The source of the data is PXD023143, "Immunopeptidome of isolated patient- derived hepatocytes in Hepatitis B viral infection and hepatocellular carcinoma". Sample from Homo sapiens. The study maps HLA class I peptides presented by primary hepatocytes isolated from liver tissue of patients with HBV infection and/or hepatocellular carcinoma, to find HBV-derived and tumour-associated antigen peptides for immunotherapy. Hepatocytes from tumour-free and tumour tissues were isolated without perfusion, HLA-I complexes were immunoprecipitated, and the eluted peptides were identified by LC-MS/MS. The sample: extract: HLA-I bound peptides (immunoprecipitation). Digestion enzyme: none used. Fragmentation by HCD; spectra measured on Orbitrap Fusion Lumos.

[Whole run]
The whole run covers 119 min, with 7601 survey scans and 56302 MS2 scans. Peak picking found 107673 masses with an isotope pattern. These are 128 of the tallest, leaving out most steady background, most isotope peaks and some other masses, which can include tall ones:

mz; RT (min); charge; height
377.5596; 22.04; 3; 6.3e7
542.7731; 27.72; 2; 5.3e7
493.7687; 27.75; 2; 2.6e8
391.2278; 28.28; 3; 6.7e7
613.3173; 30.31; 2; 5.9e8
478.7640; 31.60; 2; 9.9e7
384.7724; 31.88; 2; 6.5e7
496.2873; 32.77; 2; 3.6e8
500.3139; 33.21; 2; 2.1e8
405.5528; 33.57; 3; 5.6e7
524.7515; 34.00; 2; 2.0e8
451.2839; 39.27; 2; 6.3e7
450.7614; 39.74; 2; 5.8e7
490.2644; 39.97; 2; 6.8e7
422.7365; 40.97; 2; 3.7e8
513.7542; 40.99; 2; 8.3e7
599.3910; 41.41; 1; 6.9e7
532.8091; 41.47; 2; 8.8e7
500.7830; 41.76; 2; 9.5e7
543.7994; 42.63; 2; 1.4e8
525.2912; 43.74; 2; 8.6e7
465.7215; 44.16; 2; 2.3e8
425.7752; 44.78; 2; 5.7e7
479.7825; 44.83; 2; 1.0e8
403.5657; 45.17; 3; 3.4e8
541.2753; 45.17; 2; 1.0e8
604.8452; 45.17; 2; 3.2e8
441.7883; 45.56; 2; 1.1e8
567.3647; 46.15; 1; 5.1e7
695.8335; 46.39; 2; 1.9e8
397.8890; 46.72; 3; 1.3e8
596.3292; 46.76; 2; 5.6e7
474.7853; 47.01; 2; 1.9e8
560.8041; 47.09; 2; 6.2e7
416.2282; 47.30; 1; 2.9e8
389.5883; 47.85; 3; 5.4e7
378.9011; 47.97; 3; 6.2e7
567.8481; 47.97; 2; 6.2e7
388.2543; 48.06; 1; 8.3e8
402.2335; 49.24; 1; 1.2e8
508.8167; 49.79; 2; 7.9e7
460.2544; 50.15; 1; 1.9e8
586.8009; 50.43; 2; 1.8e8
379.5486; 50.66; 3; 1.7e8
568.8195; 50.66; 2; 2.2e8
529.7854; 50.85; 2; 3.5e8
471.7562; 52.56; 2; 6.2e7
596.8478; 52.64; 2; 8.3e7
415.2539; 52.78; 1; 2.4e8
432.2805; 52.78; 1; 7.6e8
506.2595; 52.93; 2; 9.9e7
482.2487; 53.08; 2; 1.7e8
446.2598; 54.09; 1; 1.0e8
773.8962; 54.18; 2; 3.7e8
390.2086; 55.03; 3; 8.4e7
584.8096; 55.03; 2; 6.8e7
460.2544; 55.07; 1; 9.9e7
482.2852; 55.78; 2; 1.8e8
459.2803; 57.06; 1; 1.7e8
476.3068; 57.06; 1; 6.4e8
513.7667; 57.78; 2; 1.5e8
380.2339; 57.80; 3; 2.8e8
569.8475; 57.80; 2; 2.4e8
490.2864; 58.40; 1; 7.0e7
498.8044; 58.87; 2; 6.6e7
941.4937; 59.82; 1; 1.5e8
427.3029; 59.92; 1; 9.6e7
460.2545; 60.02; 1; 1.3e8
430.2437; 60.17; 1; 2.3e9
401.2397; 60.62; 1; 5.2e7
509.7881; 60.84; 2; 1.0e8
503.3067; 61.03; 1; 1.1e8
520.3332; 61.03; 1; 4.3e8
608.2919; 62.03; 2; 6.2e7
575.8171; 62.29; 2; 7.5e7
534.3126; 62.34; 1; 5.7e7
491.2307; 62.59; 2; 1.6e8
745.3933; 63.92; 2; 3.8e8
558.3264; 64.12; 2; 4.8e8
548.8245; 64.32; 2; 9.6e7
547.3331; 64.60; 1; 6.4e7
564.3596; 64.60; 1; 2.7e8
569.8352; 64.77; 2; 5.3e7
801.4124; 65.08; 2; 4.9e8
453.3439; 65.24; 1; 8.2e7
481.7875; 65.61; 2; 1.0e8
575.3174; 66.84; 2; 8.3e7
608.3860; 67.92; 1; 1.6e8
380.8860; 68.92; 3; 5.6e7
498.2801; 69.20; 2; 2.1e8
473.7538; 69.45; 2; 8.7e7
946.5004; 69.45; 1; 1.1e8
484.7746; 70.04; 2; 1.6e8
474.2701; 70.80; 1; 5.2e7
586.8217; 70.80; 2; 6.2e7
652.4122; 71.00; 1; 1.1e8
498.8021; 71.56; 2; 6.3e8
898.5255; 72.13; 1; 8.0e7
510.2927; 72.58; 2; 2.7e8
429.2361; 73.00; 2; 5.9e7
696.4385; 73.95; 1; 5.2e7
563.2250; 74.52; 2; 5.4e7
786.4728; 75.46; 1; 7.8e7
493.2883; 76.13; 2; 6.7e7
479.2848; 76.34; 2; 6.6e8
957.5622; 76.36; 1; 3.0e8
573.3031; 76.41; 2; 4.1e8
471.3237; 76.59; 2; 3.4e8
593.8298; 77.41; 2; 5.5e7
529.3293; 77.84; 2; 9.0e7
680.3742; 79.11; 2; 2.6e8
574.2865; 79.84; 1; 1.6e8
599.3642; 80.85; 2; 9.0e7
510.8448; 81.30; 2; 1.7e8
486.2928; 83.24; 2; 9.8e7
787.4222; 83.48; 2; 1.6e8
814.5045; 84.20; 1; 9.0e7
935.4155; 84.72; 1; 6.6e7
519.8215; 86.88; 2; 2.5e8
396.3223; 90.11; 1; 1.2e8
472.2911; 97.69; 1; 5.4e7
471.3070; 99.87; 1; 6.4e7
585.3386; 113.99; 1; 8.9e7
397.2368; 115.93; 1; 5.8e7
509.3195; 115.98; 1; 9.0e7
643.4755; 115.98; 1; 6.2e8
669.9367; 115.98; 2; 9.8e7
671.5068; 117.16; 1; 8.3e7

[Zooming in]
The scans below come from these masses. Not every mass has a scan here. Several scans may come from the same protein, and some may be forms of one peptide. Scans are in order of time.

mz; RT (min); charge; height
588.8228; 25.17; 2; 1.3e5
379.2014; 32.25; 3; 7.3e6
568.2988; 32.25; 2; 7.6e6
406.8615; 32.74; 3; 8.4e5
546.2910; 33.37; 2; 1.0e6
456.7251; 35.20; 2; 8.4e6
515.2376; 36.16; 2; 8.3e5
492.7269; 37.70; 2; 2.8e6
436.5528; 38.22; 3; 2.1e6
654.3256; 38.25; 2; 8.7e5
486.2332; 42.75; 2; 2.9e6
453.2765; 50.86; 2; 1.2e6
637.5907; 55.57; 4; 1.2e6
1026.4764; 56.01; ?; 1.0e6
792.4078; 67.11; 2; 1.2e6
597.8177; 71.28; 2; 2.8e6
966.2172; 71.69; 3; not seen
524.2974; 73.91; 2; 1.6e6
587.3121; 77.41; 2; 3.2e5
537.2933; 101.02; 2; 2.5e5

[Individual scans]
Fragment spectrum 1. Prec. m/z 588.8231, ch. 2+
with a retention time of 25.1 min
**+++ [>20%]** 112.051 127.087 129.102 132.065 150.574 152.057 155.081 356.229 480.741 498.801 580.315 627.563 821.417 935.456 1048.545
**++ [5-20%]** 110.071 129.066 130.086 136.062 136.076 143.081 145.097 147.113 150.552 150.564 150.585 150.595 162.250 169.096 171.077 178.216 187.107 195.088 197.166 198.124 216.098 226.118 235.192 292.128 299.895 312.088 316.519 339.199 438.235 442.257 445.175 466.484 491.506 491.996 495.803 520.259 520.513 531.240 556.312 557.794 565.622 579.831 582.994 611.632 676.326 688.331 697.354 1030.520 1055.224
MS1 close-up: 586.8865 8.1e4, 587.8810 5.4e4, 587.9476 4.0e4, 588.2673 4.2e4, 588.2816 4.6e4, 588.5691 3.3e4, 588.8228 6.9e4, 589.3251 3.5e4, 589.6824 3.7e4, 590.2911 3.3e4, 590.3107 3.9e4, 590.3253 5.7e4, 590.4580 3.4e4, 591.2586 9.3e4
Ion assignments: none made
Likeliest peptide: unidentified

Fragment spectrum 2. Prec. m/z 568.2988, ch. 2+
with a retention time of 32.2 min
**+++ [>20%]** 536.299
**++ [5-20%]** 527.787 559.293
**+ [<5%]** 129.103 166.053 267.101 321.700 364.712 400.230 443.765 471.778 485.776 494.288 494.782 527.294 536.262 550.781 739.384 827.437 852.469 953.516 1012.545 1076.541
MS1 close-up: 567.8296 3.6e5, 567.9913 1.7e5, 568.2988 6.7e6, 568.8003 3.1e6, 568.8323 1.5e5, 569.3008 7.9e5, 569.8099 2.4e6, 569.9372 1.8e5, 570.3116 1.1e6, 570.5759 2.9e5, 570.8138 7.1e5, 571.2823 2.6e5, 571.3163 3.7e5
Ion assignments: {"166.05": "y(1)", "267.10": "y(2)", "485.78": "b(8) 2+", "739.38": "b(6)-NH3", "852.47": "b(7)-NH3", "953.52": "b(8)-NH3", "536.30": "parent-CH4SO 2+", "559.29": "parent-H2O 2+"}
Likeliest peptide: RENIRSLTM(ox) (0.90)

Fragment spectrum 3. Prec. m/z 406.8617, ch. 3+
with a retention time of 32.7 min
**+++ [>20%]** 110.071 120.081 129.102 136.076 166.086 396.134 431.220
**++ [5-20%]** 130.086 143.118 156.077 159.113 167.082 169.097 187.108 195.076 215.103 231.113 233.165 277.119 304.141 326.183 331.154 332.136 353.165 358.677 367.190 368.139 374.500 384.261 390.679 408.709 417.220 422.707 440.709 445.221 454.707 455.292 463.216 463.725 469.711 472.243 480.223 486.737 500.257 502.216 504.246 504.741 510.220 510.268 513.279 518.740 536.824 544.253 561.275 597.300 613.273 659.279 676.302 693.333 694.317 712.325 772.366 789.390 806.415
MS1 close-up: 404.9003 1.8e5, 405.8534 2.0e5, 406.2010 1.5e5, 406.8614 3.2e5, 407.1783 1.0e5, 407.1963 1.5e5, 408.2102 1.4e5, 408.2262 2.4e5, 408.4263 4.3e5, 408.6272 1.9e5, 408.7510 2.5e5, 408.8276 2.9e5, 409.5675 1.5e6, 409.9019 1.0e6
Ion assignments: {"166.09": "y(1)", "693.33": "y(5)", "806.42": "y(6)", "472.24": "y(7) 2+", "463.22": "b(7) 2+", "277.12": "y(2)-NH3", "561.28": "y(4)-NH3", "676.30": "y(5)-NH3", "789.39": "y(6)-NH3", "463.73": "y(7)-NH3 2+", "396.13": "b(3)-NH3", "390.68": "b(6)-NH3 2+", "454.71": "b(7)-NH3 2+", "518.74": "b(8)-NH3 2+", "513.28": "internal LDRQ", "110.07": "imm(H)", "120.08": "imm(F)"}
Likeliest peptide: QM(ox)HLDRQQF (0.99)

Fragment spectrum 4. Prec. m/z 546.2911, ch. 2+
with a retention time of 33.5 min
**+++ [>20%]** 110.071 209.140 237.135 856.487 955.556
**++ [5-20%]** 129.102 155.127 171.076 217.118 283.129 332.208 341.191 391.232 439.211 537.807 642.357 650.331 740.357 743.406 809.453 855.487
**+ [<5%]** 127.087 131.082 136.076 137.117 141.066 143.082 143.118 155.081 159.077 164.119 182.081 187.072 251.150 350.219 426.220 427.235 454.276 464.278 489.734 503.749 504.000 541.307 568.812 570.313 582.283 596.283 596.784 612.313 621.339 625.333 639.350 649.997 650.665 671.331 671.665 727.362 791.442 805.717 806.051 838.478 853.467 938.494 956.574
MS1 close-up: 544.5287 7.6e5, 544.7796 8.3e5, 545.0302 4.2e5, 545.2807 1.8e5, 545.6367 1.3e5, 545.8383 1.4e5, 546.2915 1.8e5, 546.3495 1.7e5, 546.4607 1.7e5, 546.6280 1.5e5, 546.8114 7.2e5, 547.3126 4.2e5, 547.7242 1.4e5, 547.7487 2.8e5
Ion assignments: {"182.08": "y(1)", "283.13": "y(2)", "251.15": "b(2)", "809.45": "b(7)", "791.44": "b(7)-H2O", "110.07": "imm(H)", "136.08": "imm(Y)"}
Likeliest peptide: HIKTETVTY (0.90)

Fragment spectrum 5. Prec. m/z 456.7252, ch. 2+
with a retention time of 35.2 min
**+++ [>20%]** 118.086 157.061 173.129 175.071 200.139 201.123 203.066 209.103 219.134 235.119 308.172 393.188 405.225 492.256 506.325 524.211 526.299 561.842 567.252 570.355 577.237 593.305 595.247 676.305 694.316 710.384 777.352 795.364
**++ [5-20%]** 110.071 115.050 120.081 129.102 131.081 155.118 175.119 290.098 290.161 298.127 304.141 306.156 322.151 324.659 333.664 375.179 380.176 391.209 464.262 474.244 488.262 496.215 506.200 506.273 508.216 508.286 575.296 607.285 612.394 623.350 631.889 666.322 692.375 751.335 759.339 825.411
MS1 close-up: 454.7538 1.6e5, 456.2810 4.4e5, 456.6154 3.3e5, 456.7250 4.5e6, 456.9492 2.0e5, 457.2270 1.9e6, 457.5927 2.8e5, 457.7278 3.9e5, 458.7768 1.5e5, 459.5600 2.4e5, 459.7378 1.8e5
Ion assignments: {"118.09": "y(1)", "219.13": "y(2)", "526.30": "y(5)", "623.35": "y(6)", "710.38": "y(7)", "825.41": "y(8)", "203.07": "b(2)", "290.10": "b(3)", "524.21": "b(5)", "595.25": "b(6)", "298.13": "b(6) 2+", "694.32": "b(7)", "795.36": "b(8)", "201.12": "y(2)-H2O", "508.29": "y(5)-H2O", "692.38": "y(7)-H2O", "506.20": "b(5)-H2O", "577.24": "b(6)-H2O", "676.31": "b(7)-H2O", "777.35": "b(8)-H2O", "175.07": "a(2)", "496.22": "a(5)", "567.25": "a(6)", "666.32": "a(7)", "209.10": "internal HA", "235.12": "internal PH", "304.14": "internal SPH-H2O", "306.16": "internal PHA", "308.17": "internal HAV", "322.15": "internal SPH", "393.19": "internal SPHA", "405.23": "internal PHAV", "506.27": "internal PHAVT", "110.07": "imm(H)"}
Likeliest peptide: SDSPHAVTV (0.99)

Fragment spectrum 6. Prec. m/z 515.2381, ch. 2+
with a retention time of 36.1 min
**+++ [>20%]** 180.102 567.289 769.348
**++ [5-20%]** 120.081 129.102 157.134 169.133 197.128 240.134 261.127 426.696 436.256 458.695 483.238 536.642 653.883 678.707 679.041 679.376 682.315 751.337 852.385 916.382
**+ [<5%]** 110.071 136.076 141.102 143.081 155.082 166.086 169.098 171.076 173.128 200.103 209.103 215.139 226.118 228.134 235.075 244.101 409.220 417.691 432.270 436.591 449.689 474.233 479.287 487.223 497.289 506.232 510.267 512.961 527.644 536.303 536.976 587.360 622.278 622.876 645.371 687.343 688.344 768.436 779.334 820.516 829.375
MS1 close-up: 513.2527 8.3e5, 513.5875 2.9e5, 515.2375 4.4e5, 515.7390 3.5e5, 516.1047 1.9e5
Ion assignments: {"166.09": "y(1)", "409.22": "y(3)", "510.27": "y(4)", "567.29": "y(5)", "682.32": "y(6)", "769.35": "y(7)", "916.38": "y(8)", "458.70": "y(8) 2+", "261.13": "b(2)", "751.34": "y(7)-H2O", "852.39": "y(8)-CH4SO", "426.70": "y(8)-CH4SO 2+", "449.69": "y(8)-H2O 2+", "197.13": "b(2)-CH4SO", "483.24": "parent-CH4SO 2+", "506.23": "parent-H2O 2+", "235.08": "internal M(ox)S", "120.08": "imm(F)"}
Likeliest peptide: LM(ox)SDGTSRF (0.99)

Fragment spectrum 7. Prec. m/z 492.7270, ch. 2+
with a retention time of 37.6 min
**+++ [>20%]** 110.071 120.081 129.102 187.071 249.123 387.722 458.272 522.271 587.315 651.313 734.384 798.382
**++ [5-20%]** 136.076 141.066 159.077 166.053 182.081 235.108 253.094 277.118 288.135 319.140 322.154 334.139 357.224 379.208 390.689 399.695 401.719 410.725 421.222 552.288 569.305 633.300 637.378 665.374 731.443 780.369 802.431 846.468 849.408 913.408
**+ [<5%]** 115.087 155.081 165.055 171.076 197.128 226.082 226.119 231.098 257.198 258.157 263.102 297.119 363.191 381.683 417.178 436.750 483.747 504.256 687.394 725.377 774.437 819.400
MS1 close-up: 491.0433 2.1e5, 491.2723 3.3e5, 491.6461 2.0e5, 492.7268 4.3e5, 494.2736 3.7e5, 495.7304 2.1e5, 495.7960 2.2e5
Ion assignments: {"166.05": "y(1)", "322.15": "y(2)", "421.22": "y(3)", "522.27": "y(4)", "651.31": "y(5)", "798.38": "y(6)", "399.70": "y(6) 2+", "913.41": "y(7)", "187.07": "b(2)", "334.14": "b(3)", "819.40": "b(7)", "258.16": "y(2)-CH4SO", "357.22": "y(3)-CH4SO", "458.27": "y(4)-CH4SO", "504.26": "y(4)-H2O", "587.32": "y(5)-CH4SO", "633.30": "y(5)-H2O", "734.38": "y(6)-CH4SO", "780.37": "y(6)-H2O", "390.69": "y(6)-H2O 2+", "849.41": "y(7)-CH4SO", "159.08": "a(2)", "231.10": "internal ET", "235.11": "internal DF-CO", "249.12": "internal FE-CO", "263.10": "internal DF", "277.12": "internal FE", "120.08": "imm(F)"}
Likeliest peptide: ADFETVRM(ox) (0.99)

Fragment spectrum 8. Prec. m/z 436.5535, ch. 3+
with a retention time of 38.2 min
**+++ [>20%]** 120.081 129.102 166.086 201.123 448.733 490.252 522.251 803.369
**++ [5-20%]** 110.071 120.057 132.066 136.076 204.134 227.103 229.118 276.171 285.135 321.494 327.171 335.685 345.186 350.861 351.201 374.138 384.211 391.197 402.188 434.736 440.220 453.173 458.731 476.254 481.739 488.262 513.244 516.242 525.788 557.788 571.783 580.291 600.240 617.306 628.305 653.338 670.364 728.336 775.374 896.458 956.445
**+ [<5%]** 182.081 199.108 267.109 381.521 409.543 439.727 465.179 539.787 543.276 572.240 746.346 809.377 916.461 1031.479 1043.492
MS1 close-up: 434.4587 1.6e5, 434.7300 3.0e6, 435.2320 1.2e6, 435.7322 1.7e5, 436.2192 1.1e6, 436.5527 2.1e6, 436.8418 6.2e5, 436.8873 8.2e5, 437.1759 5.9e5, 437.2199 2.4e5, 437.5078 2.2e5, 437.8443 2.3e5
Ion assignments: {"166.09": "y(1)", "670.36": "b(5)", "335.69": "b(5) 2+", "384.21": "b(6) 2+", "896.46": "b(7)", "448.73": "b(7) 2+", "1043.49": "b(8)", "522.25": "b(8) 2+", "571.78": "b(9) 2+", "120.08": "b(2)-H2O 2+", "653.34": "b(5)-NH3", "327.17": "b(5)-NH3 2+", "439.73": "b(7)-H2O 2+", "440.22": "b(7)-NH3 2+", "513.24": "b(8)-H2O 2+", "374.14": "internal PEM(ox)"}
Likeliest peptide: KQREQPEM(ox)VF (0.99)

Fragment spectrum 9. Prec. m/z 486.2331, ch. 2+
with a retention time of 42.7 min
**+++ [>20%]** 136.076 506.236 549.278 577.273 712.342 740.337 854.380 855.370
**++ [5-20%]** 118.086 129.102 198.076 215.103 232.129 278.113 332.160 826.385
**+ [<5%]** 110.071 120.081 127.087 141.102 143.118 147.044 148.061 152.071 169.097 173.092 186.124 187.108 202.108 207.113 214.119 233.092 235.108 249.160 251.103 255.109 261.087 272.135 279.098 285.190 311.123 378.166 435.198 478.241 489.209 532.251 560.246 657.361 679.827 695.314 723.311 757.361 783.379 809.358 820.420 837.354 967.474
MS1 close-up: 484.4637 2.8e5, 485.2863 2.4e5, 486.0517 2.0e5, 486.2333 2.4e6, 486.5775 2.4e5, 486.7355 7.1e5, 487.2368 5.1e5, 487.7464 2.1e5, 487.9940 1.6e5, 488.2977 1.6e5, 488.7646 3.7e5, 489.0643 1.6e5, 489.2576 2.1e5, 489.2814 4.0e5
Ion assignments: {"118.09": "y(1)", "232.13": "y(2)", "272.14": "b(2)", "435.20": "b(3)", "506.24": "b(4)", "577.27": "b(5)", "740.34": "b(6)", "854.38": "b(7)", "214.12": "y(2)-H2O", "215.10": "y(2)-NH3", "378.17": "y(3)-NH3", "255.11": "b(2)-NH3", "489.21": "b(4)-NH3", "560.25": "b(5)-NH3", "723.31": "b(6)-NH3", "837.35": "b(7)-NH3", "478.24": "a(4)", "549.28": "a(5)", "712.34": "a(6)", "826.39": "a(7)", "207.11": "internal YA-CO", "235.11": "internal YA", "251.10": "internal DY-CO", "278.11": "internal YN", "279.10": "internal DY", "136.08": "imm(Y)"}
Likeliest peptide: RDYAAYNV (0.99)

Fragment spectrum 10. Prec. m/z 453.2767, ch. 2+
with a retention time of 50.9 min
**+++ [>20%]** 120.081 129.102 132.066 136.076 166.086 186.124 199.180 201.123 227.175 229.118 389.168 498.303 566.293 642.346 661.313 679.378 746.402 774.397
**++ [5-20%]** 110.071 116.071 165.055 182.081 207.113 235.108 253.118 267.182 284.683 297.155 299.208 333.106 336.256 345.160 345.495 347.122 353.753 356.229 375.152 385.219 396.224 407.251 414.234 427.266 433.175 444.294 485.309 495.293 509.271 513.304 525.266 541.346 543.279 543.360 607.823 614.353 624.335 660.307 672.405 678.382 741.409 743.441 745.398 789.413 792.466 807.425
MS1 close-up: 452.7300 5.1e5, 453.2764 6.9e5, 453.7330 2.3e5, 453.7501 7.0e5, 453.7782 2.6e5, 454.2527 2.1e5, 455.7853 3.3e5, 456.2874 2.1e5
Ion assignments: {"182.08": "y(1)", "253.12": "y(2)", "509.27": "y(5)", "566.29": "y(6)", "679.38": "y(7)", "792.47": "y(8)", "227.18": "b(2)", "235.11": "y(2)-H2O", "199.18": "a(2)", "299.21": "internal IGK", "356.23": "internal IGKG", "136.08": "imm(Y)"}
Likeliest peptide: LIIGKGAAY (0.95)

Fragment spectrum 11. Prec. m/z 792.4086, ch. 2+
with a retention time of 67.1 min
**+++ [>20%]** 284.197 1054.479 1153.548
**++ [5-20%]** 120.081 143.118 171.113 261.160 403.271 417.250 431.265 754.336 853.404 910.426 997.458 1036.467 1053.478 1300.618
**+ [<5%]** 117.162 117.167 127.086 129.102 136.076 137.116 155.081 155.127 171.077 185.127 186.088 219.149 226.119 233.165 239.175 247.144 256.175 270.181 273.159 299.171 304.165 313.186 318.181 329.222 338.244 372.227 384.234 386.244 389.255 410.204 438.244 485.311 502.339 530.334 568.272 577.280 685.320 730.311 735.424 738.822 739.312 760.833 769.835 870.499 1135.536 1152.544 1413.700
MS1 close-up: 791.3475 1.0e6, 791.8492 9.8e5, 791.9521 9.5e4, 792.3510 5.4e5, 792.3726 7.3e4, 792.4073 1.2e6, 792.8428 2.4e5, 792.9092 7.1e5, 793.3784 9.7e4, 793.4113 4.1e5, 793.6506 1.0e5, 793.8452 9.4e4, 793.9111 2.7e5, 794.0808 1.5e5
Ion assignments: none made
Likeliest peptide: none found

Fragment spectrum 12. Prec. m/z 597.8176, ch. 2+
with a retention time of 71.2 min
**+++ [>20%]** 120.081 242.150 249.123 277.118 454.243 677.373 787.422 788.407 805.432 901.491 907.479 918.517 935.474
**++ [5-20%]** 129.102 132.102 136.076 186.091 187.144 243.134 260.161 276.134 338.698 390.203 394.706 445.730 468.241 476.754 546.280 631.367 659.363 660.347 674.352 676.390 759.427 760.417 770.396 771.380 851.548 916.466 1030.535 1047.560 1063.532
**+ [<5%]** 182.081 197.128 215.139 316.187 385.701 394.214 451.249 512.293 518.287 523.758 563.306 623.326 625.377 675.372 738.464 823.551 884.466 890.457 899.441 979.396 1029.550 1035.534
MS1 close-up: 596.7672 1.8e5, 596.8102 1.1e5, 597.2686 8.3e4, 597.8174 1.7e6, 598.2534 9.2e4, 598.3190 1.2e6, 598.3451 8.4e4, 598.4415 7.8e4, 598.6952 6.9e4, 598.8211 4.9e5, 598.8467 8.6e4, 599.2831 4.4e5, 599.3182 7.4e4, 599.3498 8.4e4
Ion assignments: {"132.10": "y(1)", "260.16": "y(2)", "677.37": "y(5)", "805.43": "y(6)", "918.52": "y(7)", "1047.56": "y(8)", "277.12": "b(2)", "390.20": "b(3)", "788.41": "b(6)", "394.71": "b(6) 2+", "935.47": "b(7)", "468.24": "b(7) 2+", "1063.53": "b(8)", "242.15": "y(2)-H2O", "243.13": "y(2)-NH3", "660.35": "y(5)-NH3", "901.49": "y(7)-NH3", "451.25": "y(7)-NH3 2+", "1029.55": "y(8)-H2O", "1030.54": "y(8)-NH3", "770.40": "b(6)-H2O", "771.38": "b(6)-NH3", "385.70": "b(6)-H2O 2+", "523.76": "b(8)-NH3 2+", "249.12": "a(2)", "907.48": "a(7)", "1035.53": "a(8)", "276.13": "internal FQ", "512.29": "internal LQRN", "546.28": "internal QRNF", "120.08": "imm(F)"}
Likeliest peptide: FELQRNFQL (0.99)

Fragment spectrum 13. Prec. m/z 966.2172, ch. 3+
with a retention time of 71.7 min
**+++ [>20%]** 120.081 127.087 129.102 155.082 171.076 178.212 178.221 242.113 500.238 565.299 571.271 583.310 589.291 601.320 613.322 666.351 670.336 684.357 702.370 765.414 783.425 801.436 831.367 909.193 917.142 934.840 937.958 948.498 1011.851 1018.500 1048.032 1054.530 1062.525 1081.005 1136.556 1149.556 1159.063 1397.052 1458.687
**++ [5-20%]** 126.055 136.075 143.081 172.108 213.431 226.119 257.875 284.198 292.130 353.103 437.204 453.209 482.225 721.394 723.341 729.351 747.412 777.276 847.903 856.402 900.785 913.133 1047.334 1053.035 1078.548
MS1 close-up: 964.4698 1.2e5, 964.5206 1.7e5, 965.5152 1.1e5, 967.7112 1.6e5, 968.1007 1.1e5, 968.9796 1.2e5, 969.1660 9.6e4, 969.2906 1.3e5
Ion assignments: none made
Likeliest peptide: not identified

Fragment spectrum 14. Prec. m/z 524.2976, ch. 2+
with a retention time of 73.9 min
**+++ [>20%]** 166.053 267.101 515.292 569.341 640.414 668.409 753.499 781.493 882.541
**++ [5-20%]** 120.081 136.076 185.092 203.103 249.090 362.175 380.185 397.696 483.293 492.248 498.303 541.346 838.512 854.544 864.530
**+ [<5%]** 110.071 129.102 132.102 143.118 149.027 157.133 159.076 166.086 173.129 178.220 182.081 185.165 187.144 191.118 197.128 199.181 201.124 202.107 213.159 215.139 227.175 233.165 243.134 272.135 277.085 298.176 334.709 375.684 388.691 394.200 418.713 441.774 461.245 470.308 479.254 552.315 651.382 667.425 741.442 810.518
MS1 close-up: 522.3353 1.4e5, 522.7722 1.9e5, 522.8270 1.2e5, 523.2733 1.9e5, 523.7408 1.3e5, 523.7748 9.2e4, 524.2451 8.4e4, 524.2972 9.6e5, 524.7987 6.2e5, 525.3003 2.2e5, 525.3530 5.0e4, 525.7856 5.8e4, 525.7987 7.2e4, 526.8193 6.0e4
Ion assignments: {"166.05": "y(1)", "267.10": "y(2)", "380.19": "y(3)", "479.25": "y(4)", "272.14": "b(2)", "498.30": "b(4)", "569.34": "b(5)", "668.41": "b(6)", "334.71": "b(6) 2+", "781.49": "b(7)", "882.54": "b(8)", "441.77": "b(8) 2+", "203.10": "y(2)-CH4SO", "249.09": "y(2)-H2O", "362.18": "y(3)-H2O", "461.25": "y(4)-H2O", "552.32": "b(5)-NH3", "651.38": "b(6)-NH3", "864.53": "b(8)-H2O", "470.31": "a(4)", "541.35": "a(5)", "640.41": "a(6)", "753.50": "a(7)", "854.54": "a(8)", "515.29": "parent-H2O 2+", "185.17": "internal VL-CO", "187.14": "internal LT-CO", "197.13": "internal LT-H2O", "199.18": "internal IL-CO", "213.16": "internal VL", "215.14": "internal LT", "227.18": "internal IL"}
Likeliest peptide: RDILAVLTM(ox) (0.99)

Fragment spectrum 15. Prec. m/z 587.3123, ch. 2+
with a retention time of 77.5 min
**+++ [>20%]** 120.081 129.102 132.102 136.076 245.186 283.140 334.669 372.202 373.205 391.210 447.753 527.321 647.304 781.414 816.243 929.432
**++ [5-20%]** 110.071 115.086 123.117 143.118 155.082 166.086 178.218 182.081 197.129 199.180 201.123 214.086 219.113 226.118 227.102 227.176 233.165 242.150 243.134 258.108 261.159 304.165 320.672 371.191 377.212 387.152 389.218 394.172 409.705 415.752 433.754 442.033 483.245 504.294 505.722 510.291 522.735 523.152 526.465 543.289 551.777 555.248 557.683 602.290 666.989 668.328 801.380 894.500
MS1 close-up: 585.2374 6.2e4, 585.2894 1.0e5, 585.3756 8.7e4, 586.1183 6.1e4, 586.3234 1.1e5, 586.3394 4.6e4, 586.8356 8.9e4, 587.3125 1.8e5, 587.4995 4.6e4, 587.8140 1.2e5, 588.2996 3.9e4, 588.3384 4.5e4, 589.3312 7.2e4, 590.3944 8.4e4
Ion assignments: {"132.10": "y(1)", "245.19": "y(2)", "527.32": "y(5)", "261.16": "b(2)", "389.22": "b(3)", "647.30": "b(5)", "801.38": "b(7)", "929.43": "b(8)", "227.18": "y(2)-H2O", "510.29": "y(5)-NH3", "233.17": "a(2)", "283.14": "internal PGQ", "371.19": "internal LQE", "387.15": "internal QEE", "120.08": "imm(F)"}
Likeliest peptide: FLQEEPGQLL (0.99)

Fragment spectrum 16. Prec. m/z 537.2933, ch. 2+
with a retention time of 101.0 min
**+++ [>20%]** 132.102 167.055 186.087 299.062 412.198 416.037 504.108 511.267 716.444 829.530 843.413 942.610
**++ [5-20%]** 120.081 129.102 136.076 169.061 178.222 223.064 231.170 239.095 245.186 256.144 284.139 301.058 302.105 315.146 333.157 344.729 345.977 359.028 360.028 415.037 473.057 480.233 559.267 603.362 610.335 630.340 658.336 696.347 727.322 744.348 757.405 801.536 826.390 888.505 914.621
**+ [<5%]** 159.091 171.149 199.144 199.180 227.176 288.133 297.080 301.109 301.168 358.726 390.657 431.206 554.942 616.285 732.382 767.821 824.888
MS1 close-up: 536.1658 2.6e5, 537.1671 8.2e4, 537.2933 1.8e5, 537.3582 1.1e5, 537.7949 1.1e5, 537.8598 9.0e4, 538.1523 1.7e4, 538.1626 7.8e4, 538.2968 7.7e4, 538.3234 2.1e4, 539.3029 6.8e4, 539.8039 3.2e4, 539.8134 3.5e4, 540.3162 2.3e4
Ion assignments: {"132.10": "y(1)", "231.17": "y(2)", "888.51": "y(7)", "186.09": "b(2)", "333.16": "b(3)", "616.29": "b(5)", "744.35": "b(6)", "843.41": "b(7)", "169.06": "b(2)-NH3", "315.15": "b(3)-H2O", "412.20": "b(4)-H2O", "727.32": "b(6)-NH3", "826.39": "b(7)-NH3", "431.21": "internal FPW", "511.27": "internal PWQV", "559.27": "internal QFPW", "610.34": "internal PWQVV", "120.08": "imm(F)", "159.09": "imm(W)"}
Likeliest peptide: GQFPWQVVL (0.99)

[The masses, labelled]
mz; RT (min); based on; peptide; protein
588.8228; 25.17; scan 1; not assigned; -
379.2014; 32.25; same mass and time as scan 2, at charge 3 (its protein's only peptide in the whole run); RENIRSLTM(ox); SEPTIN10 (rests on one peptide)
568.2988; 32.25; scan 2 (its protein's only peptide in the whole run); RENIRSLTM(ox); SEPTIN10 (rests on one peptide)
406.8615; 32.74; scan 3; QM(ox)HLDRQQF; SEC24D
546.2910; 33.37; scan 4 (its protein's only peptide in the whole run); HIKTETVTY; TRAK2 (rests on one peptide)
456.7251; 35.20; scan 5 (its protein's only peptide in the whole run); SDSPHAVTV; ERLEC1 (rests on one peptide)
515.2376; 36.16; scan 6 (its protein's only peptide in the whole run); LM(ox)SDGTSRF; ADH6 (rests on one peptide)
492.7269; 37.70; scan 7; ADFETVRM(ox); ACTR2
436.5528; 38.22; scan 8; KQREQPEM(ox)VF; SEC24D
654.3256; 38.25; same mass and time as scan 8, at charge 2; KQREQPEM(ox)VF; SEC24D
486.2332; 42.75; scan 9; RDYAAYNV; GLRX5
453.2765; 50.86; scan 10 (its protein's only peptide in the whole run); LIIGKGAAY; HACL1 (rests on one peptide)
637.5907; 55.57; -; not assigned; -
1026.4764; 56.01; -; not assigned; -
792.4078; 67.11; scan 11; not assigned; -
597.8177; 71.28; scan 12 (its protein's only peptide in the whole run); FELQRNFQL; ING4 (rests on one peptide)
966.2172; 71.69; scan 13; not assigned; -
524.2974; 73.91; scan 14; RDILAVLTM(ox); HSPA14
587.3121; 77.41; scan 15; FLQEEPGQLL; SLX1A
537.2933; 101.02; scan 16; GQFPWQVVL; F9

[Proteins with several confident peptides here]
- Scans 3 and 8: 2 peptides of Protein transport protein Sec24D (SEC24D, O94855). These scans cover residues 665-673 and 991-1000 of its 1032 residues.